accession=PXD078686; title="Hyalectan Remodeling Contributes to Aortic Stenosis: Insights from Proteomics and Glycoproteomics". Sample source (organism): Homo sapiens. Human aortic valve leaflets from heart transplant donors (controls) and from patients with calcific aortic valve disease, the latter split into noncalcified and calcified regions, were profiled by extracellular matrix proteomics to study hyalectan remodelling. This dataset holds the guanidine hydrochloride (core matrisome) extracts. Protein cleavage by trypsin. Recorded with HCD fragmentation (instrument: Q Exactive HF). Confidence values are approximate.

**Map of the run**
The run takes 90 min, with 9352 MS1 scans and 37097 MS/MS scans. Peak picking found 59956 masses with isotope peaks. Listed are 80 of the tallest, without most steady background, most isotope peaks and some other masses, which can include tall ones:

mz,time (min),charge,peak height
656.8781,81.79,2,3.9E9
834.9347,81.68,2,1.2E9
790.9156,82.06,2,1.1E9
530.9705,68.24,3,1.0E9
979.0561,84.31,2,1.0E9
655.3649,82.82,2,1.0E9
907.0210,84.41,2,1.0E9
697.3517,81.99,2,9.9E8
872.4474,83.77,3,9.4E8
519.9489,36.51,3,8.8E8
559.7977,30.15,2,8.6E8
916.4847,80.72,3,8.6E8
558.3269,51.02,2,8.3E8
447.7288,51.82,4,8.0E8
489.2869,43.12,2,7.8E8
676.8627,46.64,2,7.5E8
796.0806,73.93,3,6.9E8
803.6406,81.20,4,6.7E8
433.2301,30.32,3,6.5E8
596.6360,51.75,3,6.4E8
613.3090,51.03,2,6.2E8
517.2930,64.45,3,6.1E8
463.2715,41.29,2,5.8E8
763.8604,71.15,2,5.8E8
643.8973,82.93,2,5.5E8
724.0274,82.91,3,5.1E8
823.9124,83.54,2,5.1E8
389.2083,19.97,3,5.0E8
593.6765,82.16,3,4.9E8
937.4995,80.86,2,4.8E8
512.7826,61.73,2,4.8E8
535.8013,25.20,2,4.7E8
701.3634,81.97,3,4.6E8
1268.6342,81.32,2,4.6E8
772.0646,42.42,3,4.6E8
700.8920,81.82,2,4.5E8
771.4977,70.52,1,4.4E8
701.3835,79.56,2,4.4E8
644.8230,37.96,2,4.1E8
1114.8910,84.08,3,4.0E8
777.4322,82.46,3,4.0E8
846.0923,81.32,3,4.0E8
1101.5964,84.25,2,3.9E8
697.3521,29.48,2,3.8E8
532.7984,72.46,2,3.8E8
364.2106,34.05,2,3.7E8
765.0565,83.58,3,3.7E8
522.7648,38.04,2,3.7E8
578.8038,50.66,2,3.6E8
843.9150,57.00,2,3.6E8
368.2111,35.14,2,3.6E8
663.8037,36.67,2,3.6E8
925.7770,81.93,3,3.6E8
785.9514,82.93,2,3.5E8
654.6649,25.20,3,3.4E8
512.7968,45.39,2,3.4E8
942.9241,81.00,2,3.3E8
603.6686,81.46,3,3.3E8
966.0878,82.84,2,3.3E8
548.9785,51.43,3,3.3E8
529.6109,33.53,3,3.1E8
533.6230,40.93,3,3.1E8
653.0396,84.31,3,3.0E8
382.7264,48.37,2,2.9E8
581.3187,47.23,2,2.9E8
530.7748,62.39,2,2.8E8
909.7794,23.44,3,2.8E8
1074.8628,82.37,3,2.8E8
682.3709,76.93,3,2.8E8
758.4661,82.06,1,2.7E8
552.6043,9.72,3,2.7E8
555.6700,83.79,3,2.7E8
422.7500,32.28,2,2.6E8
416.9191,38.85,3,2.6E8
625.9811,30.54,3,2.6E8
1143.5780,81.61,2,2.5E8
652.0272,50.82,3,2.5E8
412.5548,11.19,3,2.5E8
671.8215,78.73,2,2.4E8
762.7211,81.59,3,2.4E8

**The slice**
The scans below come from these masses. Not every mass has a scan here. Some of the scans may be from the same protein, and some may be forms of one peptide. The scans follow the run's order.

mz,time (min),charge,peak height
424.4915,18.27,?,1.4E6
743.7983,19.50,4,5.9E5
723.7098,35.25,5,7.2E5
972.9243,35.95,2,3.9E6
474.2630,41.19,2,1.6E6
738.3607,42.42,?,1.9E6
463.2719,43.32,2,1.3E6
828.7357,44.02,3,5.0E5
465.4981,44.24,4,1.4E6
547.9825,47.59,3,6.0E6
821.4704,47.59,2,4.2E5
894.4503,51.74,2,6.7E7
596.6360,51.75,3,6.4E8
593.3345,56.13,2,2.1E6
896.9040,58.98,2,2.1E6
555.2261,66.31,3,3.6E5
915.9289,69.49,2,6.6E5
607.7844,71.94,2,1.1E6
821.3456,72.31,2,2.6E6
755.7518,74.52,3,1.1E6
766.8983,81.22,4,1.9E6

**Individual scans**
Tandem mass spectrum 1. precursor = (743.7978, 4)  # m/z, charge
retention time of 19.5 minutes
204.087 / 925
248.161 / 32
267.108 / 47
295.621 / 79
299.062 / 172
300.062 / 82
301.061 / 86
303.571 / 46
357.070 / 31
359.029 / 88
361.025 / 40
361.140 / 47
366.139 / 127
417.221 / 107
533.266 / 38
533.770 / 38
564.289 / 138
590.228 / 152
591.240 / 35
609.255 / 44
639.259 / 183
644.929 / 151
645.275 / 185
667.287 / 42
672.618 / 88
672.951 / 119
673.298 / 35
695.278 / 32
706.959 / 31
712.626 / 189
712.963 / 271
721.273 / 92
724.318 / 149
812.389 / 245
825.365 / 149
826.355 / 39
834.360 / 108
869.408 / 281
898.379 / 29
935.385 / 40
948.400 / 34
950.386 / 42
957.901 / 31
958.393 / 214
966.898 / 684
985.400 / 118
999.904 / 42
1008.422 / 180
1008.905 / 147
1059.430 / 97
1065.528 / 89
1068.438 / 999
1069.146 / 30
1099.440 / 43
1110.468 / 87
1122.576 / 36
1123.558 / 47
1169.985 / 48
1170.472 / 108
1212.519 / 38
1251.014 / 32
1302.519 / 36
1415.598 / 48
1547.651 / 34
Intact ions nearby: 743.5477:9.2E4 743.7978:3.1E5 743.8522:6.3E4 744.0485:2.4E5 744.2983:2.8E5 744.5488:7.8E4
Assignments: 1068.44 -> Y1++; 204.09 -> oxonium HexNAc; 966.90 -> Y0++; 712.96 -> Y1+++ isotope; 712.63 -> Y1+++; 590.23 -> b5; 644.93 -> Y0+++; 825.37 -> y7; 724.32 -> y6; 564.29 -> y5; 366.14 -> oxonium HexHexNAc; 985.40 -> y8; 834.36 -> b7; 417.22 -> y4; 721.27 -> b6; 295.62 -> b5++; 1169.99 -> Y2++; 361.14 -> b6++; 267.11 -> b2; 1099.44 -> y9; 1212.52 -> y10; 948.40 -> b8; 1251.01 -> Y3++; 898.38 -> y15++
Top candidate: HEEGHMLNC[Carbamidomethyl]TC[Carbamidomethyl]FGQGR with an N-glycan of about 1038 Da, composition not settled, taking the precursor as the M+1 isotope peak - probable

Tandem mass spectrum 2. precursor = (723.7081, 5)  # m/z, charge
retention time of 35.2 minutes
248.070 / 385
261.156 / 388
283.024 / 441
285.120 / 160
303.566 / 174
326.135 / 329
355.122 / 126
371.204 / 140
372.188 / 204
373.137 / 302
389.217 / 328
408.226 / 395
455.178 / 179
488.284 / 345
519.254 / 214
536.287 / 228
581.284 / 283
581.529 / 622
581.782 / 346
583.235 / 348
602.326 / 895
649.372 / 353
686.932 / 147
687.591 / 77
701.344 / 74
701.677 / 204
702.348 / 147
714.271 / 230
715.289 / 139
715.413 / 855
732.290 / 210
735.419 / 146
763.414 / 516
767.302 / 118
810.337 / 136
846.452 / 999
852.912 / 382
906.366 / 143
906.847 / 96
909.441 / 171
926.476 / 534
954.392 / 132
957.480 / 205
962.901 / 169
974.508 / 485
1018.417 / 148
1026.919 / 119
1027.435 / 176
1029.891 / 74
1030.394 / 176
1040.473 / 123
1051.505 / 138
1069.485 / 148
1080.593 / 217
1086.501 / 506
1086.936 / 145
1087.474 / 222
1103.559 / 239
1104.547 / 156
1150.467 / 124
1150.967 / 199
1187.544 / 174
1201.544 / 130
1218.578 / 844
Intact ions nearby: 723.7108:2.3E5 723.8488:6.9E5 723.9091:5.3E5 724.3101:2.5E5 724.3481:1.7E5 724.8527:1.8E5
Assignments: 926.48 -> y8; 763.41 -> y7; 1086.50 -> y9; 408.23 -> y4; 248.07 -> b2; 649.37 -> y6; 536.29 -> y5; 519.25 -> y5-NH3; 1187.54 -> y10; 909.44 -> y8-NH3; 1069.49 -> y9-NH3; 715.29 -> b11++
Top candidate: SC[Carbamidomethyl]QDINEC[Carbamidomethyl]EHRNHTC[Carbamidomethyl]N[Deamidated]LQQTC[Carbamidomethyl]YNLQGGFK as its M+2 isotope - unlikely / SC[Carbamidomethyl]QDINEC[Carbamidomethyl]EHRN[Deamidated]HTC[Carbamidomethyl]NLQQTC[Carbamidomethyl]YNLQGGFK as its M+2 isotope - unlikely / SC[Carbamidomethyl]QDIN[Deamidated]EC[Carbamidomethyl]EHRNHTC[Carbamidomethyl]NLQQTC[Carbamidomethyl]YNLQGGFK as its M+2 isotope - unlikely / SC[Carbamidomethyl]QDINEC[Carbamidomethyl]EHRNHTC[Carbamidomethyl]NLQ[Deamidated]QTC[Carbamidomethyl]YNLQGGFK as its M+2 isotope - unlikely

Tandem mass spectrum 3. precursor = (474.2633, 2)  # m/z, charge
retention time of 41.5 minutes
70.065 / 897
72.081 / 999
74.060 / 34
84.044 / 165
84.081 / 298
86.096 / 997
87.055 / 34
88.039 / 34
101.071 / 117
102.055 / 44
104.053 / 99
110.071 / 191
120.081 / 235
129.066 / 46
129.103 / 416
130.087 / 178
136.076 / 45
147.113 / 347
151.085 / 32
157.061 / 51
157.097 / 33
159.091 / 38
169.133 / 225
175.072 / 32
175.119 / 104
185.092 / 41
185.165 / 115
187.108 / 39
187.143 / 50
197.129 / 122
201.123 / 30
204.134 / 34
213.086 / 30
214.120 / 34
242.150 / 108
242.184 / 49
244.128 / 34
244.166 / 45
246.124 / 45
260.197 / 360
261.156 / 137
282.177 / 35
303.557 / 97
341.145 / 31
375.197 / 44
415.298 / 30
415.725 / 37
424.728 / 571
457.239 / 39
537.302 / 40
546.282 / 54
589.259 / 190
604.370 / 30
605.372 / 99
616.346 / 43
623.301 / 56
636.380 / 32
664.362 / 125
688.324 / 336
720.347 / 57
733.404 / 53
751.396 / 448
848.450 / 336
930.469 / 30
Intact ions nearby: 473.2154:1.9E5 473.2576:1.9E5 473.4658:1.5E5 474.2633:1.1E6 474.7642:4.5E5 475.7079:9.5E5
Assignments: 72.08 -> immonium V; 86.10 -> immonium L/I; 70.07 -> immonium P; 424.73 -> y8++; 751.40 -> y7; 129.10 -> y1-H2O; 260.20 -> y2; 147.11 -> y1; 688.32 -> b7; 848.45 -> y8; 84.08 -> immonium K-NH3; 169.13 -> a2; 589.26 -> PSGLPD[Cation:Na] internal; 130.09 -> y1-NH3; 664.36 -> y6; 197.13 -> b2; 242.18 -> y2-H2O; 185.09 -> PS internal; 415.73 -> y8-H2O++; 157.10 -> PS-CO internal
Top candidate: VPSGLPDLK with a sodium ion in place of a proton (+21.982 Da) (unlocalised) - probable

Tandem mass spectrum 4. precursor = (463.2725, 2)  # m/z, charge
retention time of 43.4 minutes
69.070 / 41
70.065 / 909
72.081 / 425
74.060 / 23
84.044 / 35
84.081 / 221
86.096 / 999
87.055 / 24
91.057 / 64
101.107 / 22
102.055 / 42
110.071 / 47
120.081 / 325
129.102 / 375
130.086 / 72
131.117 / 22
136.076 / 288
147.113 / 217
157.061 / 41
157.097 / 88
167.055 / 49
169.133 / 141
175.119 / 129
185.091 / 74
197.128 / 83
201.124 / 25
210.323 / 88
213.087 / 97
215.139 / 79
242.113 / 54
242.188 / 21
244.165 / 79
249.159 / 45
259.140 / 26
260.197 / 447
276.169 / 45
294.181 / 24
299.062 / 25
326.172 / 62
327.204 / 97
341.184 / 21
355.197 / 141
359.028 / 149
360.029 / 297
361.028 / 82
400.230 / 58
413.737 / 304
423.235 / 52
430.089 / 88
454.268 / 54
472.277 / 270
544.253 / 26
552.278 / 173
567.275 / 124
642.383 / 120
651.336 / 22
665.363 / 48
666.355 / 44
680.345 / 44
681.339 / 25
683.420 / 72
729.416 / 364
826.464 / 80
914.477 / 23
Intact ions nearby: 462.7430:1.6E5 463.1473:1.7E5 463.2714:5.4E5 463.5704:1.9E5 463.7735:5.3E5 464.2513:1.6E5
Compared with scan 3, the neutral mass is about 21.98 Da lighter. Shared peaks include scan 3's b2, y1 and y2. Moved by the same mass, divided by the ion's charge: scan 3's y6 to 642.38, y7 to 729.42, y8 to 826.46, y8++ to 413.74.
Assignments: 86.10 -> immonium L/I; 70.07 -> immonium P; 260.20 -> y2; 72.08 -> immonium V; 129.10 -> y1-H2O; 729.42 -> y7; 413.74 -> y8++; 472.28 -> y4; 84.08 -> immonium K-NH3; 147.11 -> y1; 355.20 -> PSGL internal; 169.13 -> a2; 567.28 -> PSGLPD internal; 642.38 -> y6; 213.09 -> PD internal; 157.10 -> PS-CO internal; 197.13 -> b2; 826.46 -> y8; 185.09 -> PS internal; 130.09 -> y1-NH3; 326.17 -> LPD internal; 242.11 -> PSG internal; 454.27 -> b5; 101.11 -> immonium K; 341.18 -> b4; 242.19 -> y2-H2O
Top candidate: VPSGLPDLK - confident

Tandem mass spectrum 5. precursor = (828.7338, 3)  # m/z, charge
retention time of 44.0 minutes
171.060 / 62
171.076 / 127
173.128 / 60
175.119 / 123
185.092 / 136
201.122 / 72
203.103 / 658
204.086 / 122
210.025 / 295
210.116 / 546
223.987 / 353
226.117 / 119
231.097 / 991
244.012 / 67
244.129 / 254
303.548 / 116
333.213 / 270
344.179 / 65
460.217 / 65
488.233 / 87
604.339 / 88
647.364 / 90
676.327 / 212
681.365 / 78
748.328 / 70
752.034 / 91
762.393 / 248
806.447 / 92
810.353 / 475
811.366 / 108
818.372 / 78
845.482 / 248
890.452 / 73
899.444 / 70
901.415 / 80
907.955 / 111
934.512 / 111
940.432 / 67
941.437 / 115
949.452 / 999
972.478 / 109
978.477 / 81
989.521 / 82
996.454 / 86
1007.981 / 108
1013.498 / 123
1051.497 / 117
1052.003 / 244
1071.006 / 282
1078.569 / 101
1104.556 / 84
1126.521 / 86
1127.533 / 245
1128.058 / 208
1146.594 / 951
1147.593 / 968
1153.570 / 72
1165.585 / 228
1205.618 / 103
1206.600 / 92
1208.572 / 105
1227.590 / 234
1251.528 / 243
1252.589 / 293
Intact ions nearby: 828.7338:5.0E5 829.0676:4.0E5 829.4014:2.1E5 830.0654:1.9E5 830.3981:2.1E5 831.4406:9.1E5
Assignments: 949.45 -> y17++; 231.10 -> b2; 203.10 -> a2; 1071.01 -> y19++; 333.21 -> y3; 762.39 -> y7; 1127.53 -> y20++; 1227.59 -> y11; 1013.50 -> y18++; 972.48 -> y9-NH3; 752.03 -> y20+++; 647.36 -> y6; 1126.52 -> y10; 989.52 -> y9; 890.45 -> y8; 748.33 -> b13++; 899.44 -> b8; 940.43 -> y17-H2O++; 344.18 -> b3; 460.22 -> MQVT internal
Top candidate: TEIDKPSQMQVTDVQDNSISVK with a sodium ion in place of a proton (+21.982 Da) (unlocalised) - probable

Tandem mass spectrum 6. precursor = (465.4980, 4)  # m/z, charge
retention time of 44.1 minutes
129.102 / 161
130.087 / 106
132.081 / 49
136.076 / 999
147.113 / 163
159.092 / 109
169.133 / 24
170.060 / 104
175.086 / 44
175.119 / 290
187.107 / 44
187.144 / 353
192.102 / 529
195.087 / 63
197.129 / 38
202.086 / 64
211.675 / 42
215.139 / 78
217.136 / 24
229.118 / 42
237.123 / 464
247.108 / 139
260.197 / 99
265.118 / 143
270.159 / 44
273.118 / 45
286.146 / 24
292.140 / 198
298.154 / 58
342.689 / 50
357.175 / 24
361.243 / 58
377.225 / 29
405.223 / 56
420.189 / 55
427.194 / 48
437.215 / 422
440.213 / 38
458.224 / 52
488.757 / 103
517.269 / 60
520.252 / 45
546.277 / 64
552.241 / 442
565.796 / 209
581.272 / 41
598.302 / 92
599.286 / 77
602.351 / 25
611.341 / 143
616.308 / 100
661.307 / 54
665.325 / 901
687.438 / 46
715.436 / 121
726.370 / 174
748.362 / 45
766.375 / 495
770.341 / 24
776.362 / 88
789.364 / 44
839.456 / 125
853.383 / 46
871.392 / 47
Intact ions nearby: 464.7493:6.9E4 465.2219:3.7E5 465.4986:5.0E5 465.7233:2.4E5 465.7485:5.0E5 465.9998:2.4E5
Assignments: 136.08 -> immonium Y; 565.80 -> y10++; 292.14 -> PGH internal; 726.37 -> y6; 147.11 -> y1; 129.10 -> y1-H2O; 611.34 -> y5; 839.46 -> y7; 159.09 -> immonium W; 130.09 -> y1-NH3; 488.76 -> y8++; 616.31 -> b5; 260.20 -> y2; 598.30 -> b5-H2O; 599.29 -> b5-NH3; 517.27 -> y9++; 361.24 -> y3; 298.15 -> b2-NH3; 405.22 -> IPGH internal; 427.19 -> b3-NH3; 520.25 -> PGHLN[Deamidated] internal
Top candidate: WKEATIPGHLN[Deamidated]SYTIK - confident

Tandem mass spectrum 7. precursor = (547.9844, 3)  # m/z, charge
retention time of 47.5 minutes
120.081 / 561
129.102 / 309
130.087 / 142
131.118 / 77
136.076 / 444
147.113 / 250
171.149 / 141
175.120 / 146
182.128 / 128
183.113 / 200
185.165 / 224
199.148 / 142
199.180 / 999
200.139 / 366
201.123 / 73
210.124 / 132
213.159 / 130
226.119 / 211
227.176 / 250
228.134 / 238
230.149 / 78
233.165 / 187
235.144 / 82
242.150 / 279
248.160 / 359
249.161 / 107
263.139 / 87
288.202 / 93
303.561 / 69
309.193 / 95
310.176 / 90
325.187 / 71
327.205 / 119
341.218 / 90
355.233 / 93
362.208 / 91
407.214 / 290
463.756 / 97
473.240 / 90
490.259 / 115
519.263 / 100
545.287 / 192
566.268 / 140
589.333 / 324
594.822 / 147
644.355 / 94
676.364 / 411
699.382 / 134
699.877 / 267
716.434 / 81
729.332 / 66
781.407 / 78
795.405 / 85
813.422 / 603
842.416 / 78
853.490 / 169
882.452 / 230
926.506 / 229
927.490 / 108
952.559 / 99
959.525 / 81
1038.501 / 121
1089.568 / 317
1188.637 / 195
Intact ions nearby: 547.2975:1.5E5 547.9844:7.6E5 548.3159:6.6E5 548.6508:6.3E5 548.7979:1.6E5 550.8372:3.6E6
Assignments: 199.18 -> a2; 813.42 -> y7; 136.08 -> immonium Y; 676.36 -> y6; 200.14 -> QV-CO internal; 248.16 -> y2; 589.33 -> y5; 1089.57 -> y9; 129.10 -> y1-H2O; 407.21 -> y7++; 242.15 -> LQ internal; 699.88 -> y12-NH3++; 147.11 -> y1; 227.18 -> b2; 228.13 -> QV internal; 926.51 -> y8; 1188.64 -> y10; 545.29 -> y9++; 594.82 -> y10++; 130.09 -> y1-NH3; 699.38 -> y12-H2O++; 327.21 -> QVV internal; 463.76 -> y8++; 644.36 -> y11++; 355.23 -> b3; 362.21 -> VVY internal; 341.22 -> LQV internal; 263.14 -> VY internal; 795.41 -> y7-H2O; 235.14 -> VY-CO internal; 716.43 -> b6; 230.15 -> y2-H2O
Top candidate: LLQVVYLHSNNITK - confident

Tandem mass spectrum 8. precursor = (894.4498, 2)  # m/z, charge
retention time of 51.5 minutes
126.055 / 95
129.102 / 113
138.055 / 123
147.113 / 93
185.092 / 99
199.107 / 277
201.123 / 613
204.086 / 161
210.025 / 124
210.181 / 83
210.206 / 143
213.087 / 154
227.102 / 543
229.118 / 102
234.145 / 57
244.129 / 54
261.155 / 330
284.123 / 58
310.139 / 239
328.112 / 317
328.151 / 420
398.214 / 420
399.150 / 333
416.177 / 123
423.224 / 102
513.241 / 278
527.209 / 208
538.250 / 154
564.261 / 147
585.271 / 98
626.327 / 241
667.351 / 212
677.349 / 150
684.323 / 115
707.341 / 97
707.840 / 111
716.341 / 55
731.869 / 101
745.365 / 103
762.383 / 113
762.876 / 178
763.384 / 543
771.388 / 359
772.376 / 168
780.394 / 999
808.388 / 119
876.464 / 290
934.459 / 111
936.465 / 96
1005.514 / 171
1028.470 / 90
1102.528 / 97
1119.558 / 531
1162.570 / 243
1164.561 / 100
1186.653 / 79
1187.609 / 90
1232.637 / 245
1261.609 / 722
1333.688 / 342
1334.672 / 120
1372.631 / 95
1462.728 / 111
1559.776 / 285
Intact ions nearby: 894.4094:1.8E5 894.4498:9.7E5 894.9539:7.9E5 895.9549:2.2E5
Assignments: 780.39 -> y13++; 201.12 -> a2; 227.10 -> PE internal; 763.38 -> y6; 1119.56 -> y9; 328.15 -> PET internal; 398.21 -> y3; 771.39 -> y13-H2O++; 1333.69 -> y11; 261.16 -> y2; 876.46 -> y7; 1559.78 -> y13; 513.24 -> y4; 199.11 -> PE-CO internal; 1232.64 -> y10; 1162.57 -> b10; 626.33 -> y5; 310.14 -> PET-H2O internal; 667.35 -> y11++; 1005.51 -> y8; 538.25 -> b5-H2O; 684.32 -> PETLNE internal; 129.10 -> y1-H2O; 1462.73 -> y12; 745.37 -> y6-H2O; 229.12 -> b2; 731.87 -> y12++; 1102.53 -> y9-NH3; 147.11 -> y1; 244.13 -> y2-NH3
Top candidate: DLPETLNELHLDHNK - confident

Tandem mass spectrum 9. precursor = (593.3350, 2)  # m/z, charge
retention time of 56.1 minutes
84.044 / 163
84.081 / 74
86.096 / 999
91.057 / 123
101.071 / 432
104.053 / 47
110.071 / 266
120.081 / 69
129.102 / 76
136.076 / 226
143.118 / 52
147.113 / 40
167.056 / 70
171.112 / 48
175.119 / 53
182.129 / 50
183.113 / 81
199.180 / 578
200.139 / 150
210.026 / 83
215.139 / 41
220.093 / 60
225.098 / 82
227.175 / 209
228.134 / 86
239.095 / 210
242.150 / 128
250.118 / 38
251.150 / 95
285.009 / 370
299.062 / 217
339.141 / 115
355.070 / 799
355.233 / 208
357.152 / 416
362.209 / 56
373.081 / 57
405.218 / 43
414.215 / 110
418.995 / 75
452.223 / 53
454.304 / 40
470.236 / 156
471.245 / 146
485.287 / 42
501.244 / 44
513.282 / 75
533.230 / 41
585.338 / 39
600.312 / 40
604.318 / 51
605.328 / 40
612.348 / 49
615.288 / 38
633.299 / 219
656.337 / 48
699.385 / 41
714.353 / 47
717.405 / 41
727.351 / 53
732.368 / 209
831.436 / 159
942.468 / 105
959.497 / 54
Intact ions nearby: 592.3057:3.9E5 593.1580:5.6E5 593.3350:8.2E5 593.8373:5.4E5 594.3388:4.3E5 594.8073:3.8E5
Against scan 7, this peptide measures about 456.28 Da lighter. Recurring here: scan 7's b2 and b3. Moved by the same mass: scan 7's y6 to 220.09 (y2 here), y7 to 357.15 (y3 here), y8 to 470.24 (y4 here), y9 to 633.30 (y5 here), y10 to 732.37 (y6 here).
Assignments: 86.10 -> immonium L/I; 199.18 -> a2; 101.07 -> immonium Q; 357.15 -> y3; 110.07 -> immonium H; 136.08 -> immonium Y; 633.30 -> y5; 732.37 -> y6; 227.18 -> b2; 355.23 -> b3; 84.04 -> immonium Q-NH3; 831.44 -> y7; 470.24 -> y4; 200.14 -> QV-CO internal; 471.25 -> y8-H2O++; 242.15 -> LQ internal; 339.14 -> y3-H2O; 414.22 -> YLH internal; 942.47 -> y8-NH3; 251.15 -> LH internal; 228.13 -> QV internal; 225.10 -> HS internal; 513.28 -> VYLH internal; 220.09 -> y2; 362.21 -> VVY internal; 959.50 -> y8; 452.22 -> y4-H2O; 714.35 -> y6-H2O; 501.24 -> YLHS internal; 454.30 -> b4; 615.29 -> y5-H2O
Top candidate: LLQVVYLHSN - confident

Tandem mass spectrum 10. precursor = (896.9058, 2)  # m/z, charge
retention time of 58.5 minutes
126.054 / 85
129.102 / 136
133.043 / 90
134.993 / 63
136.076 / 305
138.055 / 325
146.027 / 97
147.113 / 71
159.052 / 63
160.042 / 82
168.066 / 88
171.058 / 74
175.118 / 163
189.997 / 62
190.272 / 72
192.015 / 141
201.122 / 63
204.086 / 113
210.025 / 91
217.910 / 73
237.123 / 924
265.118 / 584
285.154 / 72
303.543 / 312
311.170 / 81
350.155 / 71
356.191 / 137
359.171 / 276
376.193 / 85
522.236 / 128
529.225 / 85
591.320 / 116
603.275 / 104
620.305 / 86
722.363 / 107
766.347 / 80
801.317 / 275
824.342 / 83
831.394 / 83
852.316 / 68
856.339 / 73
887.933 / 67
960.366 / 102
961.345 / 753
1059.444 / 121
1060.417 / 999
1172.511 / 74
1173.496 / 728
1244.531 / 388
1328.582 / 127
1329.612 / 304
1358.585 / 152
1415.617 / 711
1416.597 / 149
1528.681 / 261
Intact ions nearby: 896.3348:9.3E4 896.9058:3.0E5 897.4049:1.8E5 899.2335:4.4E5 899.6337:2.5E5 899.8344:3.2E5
Assignments: no assignments
Top candidate: no confident match

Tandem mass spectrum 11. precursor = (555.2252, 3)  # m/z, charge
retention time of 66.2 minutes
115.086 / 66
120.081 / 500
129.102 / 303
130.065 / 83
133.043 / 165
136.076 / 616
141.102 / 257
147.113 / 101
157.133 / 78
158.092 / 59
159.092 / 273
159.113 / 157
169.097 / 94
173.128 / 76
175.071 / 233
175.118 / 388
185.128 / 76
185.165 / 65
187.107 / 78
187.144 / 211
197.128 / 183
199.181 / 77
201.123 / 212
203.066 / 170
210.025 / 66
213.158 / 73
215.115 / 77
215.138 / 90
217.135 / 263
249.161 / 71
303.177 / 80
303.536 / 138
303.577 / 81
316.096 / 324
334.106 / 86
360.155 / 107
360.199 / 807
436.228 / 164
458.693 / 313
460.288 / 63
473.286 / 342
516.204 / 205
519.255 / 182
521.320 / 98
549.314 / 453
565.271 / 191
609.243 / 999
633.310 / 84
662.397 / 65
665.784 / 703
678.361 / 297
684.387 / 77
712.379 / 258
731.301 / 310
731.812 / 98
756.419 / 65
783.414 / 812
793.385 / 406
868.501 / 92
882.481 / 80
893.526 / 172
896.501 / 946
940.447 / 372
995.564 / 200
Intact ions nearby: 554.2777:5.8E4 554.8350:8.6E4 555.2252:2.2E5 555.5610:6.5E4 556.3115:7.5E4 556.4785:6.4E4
Assignments: 609.24 -> y10++; 360.20 -> y4; 665.78 -> y11++; 175.12 -> y1; 473.29 -> y5; 316.10 -> b3-H2O; 731.30 -> y12++; 159.09 -> immonium W; 175.07 -> a2; 516.20 -> y9++; 203.07 -> b2; 133.04 -> immonium C(cam); 334.11 -> b3; 633.31 -> y6; 303.18 -> y3; 215.12 -> y2-NH3; 158.09 -> y1-NH3
Top candidate: DSMIWDC[Carbamidomethyl]TC[Carbamidomethyl]IGAGR + a sodium ion in place of a proton (+21.982 Da) (site open) - probable

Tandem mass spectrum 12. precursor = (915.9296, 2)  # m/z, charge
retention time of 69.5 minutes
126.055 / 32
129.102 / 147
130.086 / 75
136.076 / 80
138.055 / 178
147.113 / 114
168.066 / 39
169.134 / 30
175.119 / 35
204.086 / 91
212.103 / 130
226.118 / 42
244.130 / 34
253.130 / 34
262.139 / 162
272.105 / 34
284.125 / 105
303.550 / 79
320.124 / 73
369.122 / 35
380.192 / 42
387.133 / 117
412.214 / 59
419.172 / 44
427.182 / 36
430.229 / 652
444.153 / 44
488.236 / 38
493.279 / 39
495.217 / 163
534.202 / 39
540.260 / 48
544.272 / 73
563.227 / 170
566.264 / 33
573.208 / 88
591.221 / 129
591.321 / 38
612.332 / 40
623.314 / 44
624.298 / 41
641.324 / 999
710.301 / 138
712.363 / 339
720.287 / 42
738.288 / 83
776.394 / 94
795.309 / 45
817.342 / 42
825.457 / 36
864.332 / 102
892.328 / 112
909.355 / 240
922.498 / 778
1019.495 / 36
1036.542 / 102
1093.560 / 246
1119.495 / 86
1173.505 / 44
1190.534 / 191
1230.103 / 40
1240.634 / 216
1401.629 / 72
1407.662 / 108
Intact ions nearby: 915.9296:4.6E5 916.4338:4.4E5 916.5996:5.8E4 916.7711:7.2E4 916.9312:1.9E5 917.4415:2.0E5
Assignments: 641.32 -> y6; 922.50 -> y9; 430.23 -> y4; 712.36 -> y7; 1093.56 -> y11; 909.36 -> b8; 1240.63 -> y12; 1190.53 -> b11; 563.23 -> a5; 495.22 -> PNPAD internal; 262.14 -> y2; 129.10 -> y1-H2O; 710.30 -> a6; 212.10 -> NP internal; 591.22 -> b5; 387.13 -> b3; 147.11 -> y1; 892.33 -> b8-NH3; 284.13 -> PAD internal; 1036.54 -> y10; 573.21 -> b5-H2O; 1119.50 -> b10; 738.29 -> b6; 130.09 -> y1-NH3; 544.27 -> y5; 320.12 -> DGF internal; 1401.63 -> b13; 412.21 -> y4-H2O; 795.31 -> b7; 1173.51 -> b11-NH3; 444.15 -> b4; 623.31 -> y6-H2O; 380.19 -> APNP internal; 720.29 -> b6-H2O; 624.30 -> y6-NH3; 493.28 -> PLAPN internal; 825.46 -> y8; 369.12 -> b3-H2O; 272.11 -> b2; 244.13 -> y2-H2O
Top candidate: C[Pyro-carbamidomethyl]KDGFFGNPLAPNPADK - likely

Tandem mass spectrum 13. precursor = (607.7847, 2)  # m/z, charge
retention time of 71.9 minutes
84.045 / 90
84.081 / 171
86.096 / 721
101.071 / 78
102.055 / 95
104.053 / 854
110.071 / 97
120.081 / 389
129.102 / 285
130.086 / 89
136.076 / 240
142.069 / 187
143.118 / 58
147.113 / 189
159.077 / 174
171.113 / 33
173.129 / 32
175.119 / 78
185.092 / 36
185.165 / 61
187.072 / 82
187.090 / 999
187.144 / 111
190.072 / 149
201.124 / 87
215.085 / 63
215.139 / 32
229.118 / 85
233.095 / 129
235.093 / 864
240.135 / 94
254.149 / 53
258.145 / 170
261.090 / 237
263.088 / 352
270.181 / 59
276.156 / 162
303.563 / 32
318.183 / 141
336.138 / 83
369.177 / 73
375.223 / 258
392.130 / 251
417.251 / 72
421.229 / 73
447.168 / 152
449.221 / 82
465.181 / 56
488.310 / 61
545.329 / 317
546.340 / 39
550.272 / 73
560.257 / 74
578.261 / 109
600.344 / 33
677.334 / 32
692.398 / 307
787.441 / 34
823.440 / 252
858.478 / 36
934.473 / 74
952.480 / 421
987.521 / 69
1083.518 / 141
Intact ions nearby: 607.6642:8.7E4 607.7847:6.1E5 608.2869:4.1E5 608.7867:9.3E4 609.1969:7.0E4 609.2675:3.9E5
Assignments: 235.09 -> a2; 104.05 -> immonium M; 86.10 -> immonium L/I; 952.48 -> y8; 120.08 -> immonium F; 263.09 -> b2; 545.33 -> y5; 692.40 -> y6; 129.10 -> y1-H2O; 375.22 -> y3; 823.44 -> y7; 392.13 -> b3; 261.09 -> ME internal; 147.11 -> y1; 84.08 -> immonium K-NH3; 258.15 -> y2-H2O; 276.16 -> y2; 318.18 -> FGL internal; 1083.52 -> y9; 233.10 -> ME-CO internal; 102.06 -> immonium E; 84.05 -> immonium E-H2O; 130.09 -> y1-NH3; 201.12 -> VE-CO internal; 229.12 -> VE internal; 336.14 -> MFG internal; 449.22 -> MFGL internal; 934.47 -> y8-H2O; 417.25 -> FGLV internal; 488.31 -> y4; 270.18 -> GLV internal; 143.12 -> GL-CO internal; 465.18 -> EMFG internal; 171.11 -> GL internal
Top candidate: MMEMFGLVEK - confident

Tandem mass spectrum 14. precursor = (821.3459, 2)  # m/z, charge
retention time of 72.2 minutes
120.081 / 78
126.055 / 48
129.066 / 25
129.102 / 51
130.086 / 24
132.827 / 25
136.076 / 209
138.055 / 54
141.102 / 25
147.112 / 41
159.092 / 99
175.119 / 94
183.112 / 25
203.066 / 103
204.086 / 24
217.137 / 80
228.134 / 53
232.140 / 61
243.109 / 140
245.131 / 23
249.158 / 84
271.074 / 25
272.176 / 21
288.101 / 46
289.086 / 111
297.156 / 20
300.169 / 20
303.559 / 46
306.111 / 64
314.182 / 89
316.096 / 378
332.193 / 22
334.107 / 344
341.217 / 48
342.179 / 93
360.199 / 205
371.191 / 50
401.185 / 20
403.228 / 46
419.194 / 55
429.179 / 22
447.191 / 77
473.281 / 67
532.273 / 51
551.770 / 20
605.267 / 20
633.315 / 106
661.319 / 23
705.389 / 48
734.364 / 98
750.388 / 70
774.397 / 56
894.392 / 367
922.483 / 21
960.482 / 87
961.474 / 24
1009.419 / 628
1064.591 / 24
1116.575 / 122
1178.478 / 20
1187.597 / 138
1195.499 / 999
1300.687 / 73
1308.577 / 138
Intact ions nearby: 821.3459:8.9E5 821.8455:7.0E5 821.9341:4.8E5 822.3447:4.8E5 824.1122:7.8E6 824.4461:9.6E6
Relative to scan 11, this peptide measures about 21.98 Da lighter. Recurring here: that scan's b2, b3, y1, y4, y5 and y6.
Assignments: 1195.50 -> y10; 1009.42 -> y9; 316.10 -> b3-H2O; 894.39 -> y8; 334.11 -> b3; 360.20 -> y4; 1308.58 -> y11; 633.32 -> y6; 203.07 -> b2; 159.09 -> immonium W; 734.36 -> y7; 175.12 -> y1; 217.14 -> MI-CO internal; 447.19 -> b4; 473.28 -> y5; 306.11 -> a3; 232.14 -> y2; 419.19 -> a4; 129.07 -> GA internal; 245.13 -> MI internal; 429.18 -> b4-H2O; 272.18 -> IW-CO internal; 300.17 -> IW internal; 1178.48 -> y10-NH3
Top candidate: DSMIWDC[Carbamidomethyl]TC[Carbamidomethyl]IGAGR - confident

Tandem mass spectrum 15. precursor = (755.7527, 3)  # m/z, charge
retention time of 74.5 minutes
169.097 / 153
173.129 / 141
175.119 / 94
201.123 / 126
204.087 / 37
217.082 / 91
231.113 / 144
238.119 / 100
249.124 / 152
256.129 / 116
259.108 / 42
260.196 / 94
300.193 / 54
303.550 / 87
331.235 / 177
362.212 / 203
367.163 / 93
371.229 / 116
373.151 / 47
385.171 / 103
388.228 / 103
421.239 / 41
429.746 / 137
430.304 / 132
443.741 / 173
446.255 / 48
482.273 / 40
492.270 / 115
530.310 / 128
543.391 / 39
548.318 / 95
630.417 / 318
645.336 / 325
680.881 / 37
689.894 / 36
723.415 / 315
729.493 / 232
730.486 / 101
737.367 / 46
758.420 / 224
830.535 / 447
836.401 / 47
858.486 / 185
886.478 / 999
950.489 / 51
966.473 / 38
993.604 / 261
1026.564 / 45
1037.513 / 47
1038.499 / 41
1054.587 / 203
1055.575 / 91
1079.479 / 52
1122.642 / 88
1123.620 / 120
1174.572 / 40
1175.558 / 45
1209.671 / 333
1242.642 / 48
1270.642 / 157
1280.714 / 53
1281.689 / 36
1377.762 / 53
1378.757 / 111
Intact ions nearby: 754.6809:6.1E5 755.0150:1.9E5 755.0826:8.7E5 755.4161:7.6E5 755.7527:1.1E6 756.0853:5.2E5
Assignments: 886.48 -> b7; 830.54 -> y8; 1209.67 -> y11; 645.34 -> b5; 630.42 -> y6; 723.42 -> PLRN[Deamidated]LQ internal; 993.60 -> y9; 729.49 -> y7; 758.42 -> b6; 858.49 -> a7; 331.24 -> y3; 443.74 -> b7++; 1270.64 -> b11; 169.10 -> PA internal; 173.13 -> TV-CO internal; 430.30 -> y4; 530.31 -> b4; 201.12 -> TV internal; 256.13 -> PAS internal; 371.23 -> SLVA internal; 492.27 -> b8++; 1378.76 -> y13 isotope; 385.17 -> PASE internal; 238.12 -> PAS-H2O internal; 260.20 -> y2; 217.08 -> SE internal; 1122.64 -> y10; 300.19 -> VSL internal; 1377.76 -> y13; 1280.71 -> y12; 1242.64 -> a11; 482.27 -> PLRN[Deamidated] internal; 543.39 -> y5; 680.88 -> y13-NH3++
Top candidate: YPLRN[Deamidated]LQPASEYTVSLVAIK as its M+2 isotope - probable

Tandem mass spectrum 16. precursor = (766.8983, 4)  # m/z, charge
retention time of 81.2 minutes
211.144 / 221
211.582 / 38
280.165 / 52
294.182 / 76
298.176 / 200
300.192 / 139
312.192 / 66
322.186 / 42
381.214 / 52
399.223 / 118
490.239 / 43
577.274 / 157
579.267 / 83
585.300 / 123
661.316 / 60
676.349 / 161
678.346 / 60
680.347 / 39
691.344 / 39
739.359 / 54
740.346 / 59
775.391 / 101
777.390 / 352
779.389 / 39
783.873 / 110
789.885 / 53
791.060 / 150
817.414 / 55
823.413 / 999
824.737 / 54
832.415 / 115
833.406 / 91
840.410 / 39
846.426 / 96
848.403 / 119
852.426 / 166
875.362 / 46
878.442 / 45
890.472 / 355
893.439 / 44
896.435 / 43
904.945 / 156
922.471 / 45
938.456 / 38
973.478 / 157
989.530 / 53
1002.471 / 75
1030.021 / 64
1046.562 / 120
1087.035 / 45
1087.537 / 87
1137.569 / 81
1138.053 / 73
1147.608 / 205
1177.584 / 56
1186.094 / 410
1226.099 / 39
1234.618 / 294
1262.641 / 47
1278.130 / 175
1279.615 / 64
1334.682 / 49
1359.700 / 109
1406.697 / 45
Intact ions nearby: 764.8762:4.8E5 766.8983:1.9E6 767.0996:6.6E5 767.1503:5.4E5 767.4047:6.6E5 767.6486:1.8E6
Assignments: 823.41 -> y22+++; 1186.09 -> y21++; 890.47 -> y7; 777.39 -> y6; 1234.62 -> y22++; 211.14 -> PL internal; 1147.61 -> y10; 298.18 -> VTP internal; 1278.13 -> y23++; 852.43 -> y23+++; 676.35 -> y5; 973.48 -> y17++; 577.27 -> y4; 904.95 -> y16++; 791.06 -> y21+++; 300.19 -> b3; 1046.56 -> y9; 848.40 -> y15++; 399.22 -> TPLS internal; 1359.70 -> y12; 1087.54 -> y19++ isotope; 1137.57 -> y20++; 294.18 -> TPL-H2O internal; 312.19 -> TPL internal; 1030.02 -> y18++; 1177.58 -> y21-NH3++; 989.53 -> y8; 280.17 -> VTP-H2O internal; 1334.68 -> y24++; 1262.64 -> y11; 1087.04 -> y19++; 922.47 -> y25+++; 490.24 -> y3; 896.44 -> y16-NH3++; 680.35 -> y12++; 1226.10 -> y22-NH3++
Top candidate: VVTPLSPPTNLHLEANPDTGVLTVSWER with a sodium ion in place of a proton (+21.982 Da) (unlocalised) - probable

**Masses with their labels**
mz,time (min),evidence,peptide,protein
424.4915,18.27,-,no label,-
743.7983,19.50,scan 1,"HEEGHMLNC[Carbamidomethyl]TC[Carbamidomethyl]FGQGR, glycosylated (about 1038 Da of glycan, composition uncertain), taking the precursor as the M+1 isotope peak",FN1
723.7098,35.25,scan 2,SC[Carbamidomethyl]QDINEC[Carbamidomethyl]EHRNHTC[Carbamidomethyl]N[Deamidated]LQQTC[Carbamidomethyl]YNLQGGFK as its M+2 isotope (only a guess),"FBLN5, if the peptide is right"
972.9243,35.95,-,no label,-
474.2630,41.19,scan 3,"VPSGLPDLK, carrying a sodium ion in place of a proton (+21.982 Da) at an undetermined site",BGN
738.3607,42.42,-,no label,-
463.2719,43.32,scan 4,VPSGLPDLK,BGN
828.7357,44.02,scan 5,TEIDKPSQMQVTDVQDNSISVK with a sodium ion in place of a proton (+21.982 Da) (unlocalised),FN1
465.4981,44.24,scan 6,WKEATIPGHLN[Deamidated]SYTIK,FN1
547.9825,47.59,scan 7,LLQVVYLHSNNITK,BGN
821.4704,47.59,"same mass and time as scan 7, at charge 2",LLQVVYLHSNNITK,BGN
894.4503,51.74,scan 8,DLPETLNELHLDHNK,BGN
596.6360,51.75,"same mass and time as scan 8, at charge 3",DLPETLNELHLDHNK,BGN
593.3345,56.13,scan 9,LLQVVYLHSN,BGN
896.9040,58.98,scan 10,no label,-
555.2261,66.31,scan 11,DSMIWDC[Carbamidomethyl]TC[Carbamidomethyl]IGAGR with a sodium ion in place of a proton (+21.982 Da) (unlocalised),FN1
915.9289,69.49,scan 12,C[Pyro-carbamidomethyl]KDGFFGNPLAPNPADK (uncertain),"LAMC1, if the peptide is right"
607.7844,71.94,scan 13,MMEMFGLVEK,COL14A1
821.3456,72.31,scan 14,DSMIWDC[Carbamidomethyl]TC[Carbamidomethyl]IGAGR,FN1
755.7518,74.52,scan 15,YPLRN[Deamidated]LQPASEYTVSLVAIK as its M+2 isotope,FN1
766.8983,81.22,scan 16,VVTPLSPPTNLHLEANPDTGVLTVSWER + a sodium ion in place of a proton (+21.982 Da) (site open),FN1

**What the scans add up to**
- Scans 1, 5, 6, 11, 14, 15 and 16: 6 peptides of Fibronectin (FN1, P02751). These scans cover residues 117-130, 535-550, 654-669, 1051-1070, 1170-1197 and 1631-1652 of its 2477 residues.
- Scans 3, 4, 7, 8 and 9: 4 peptides of Biglycan (BGN, P21810). These scans cover residues 226-240 and 292-314 of its 368 residues.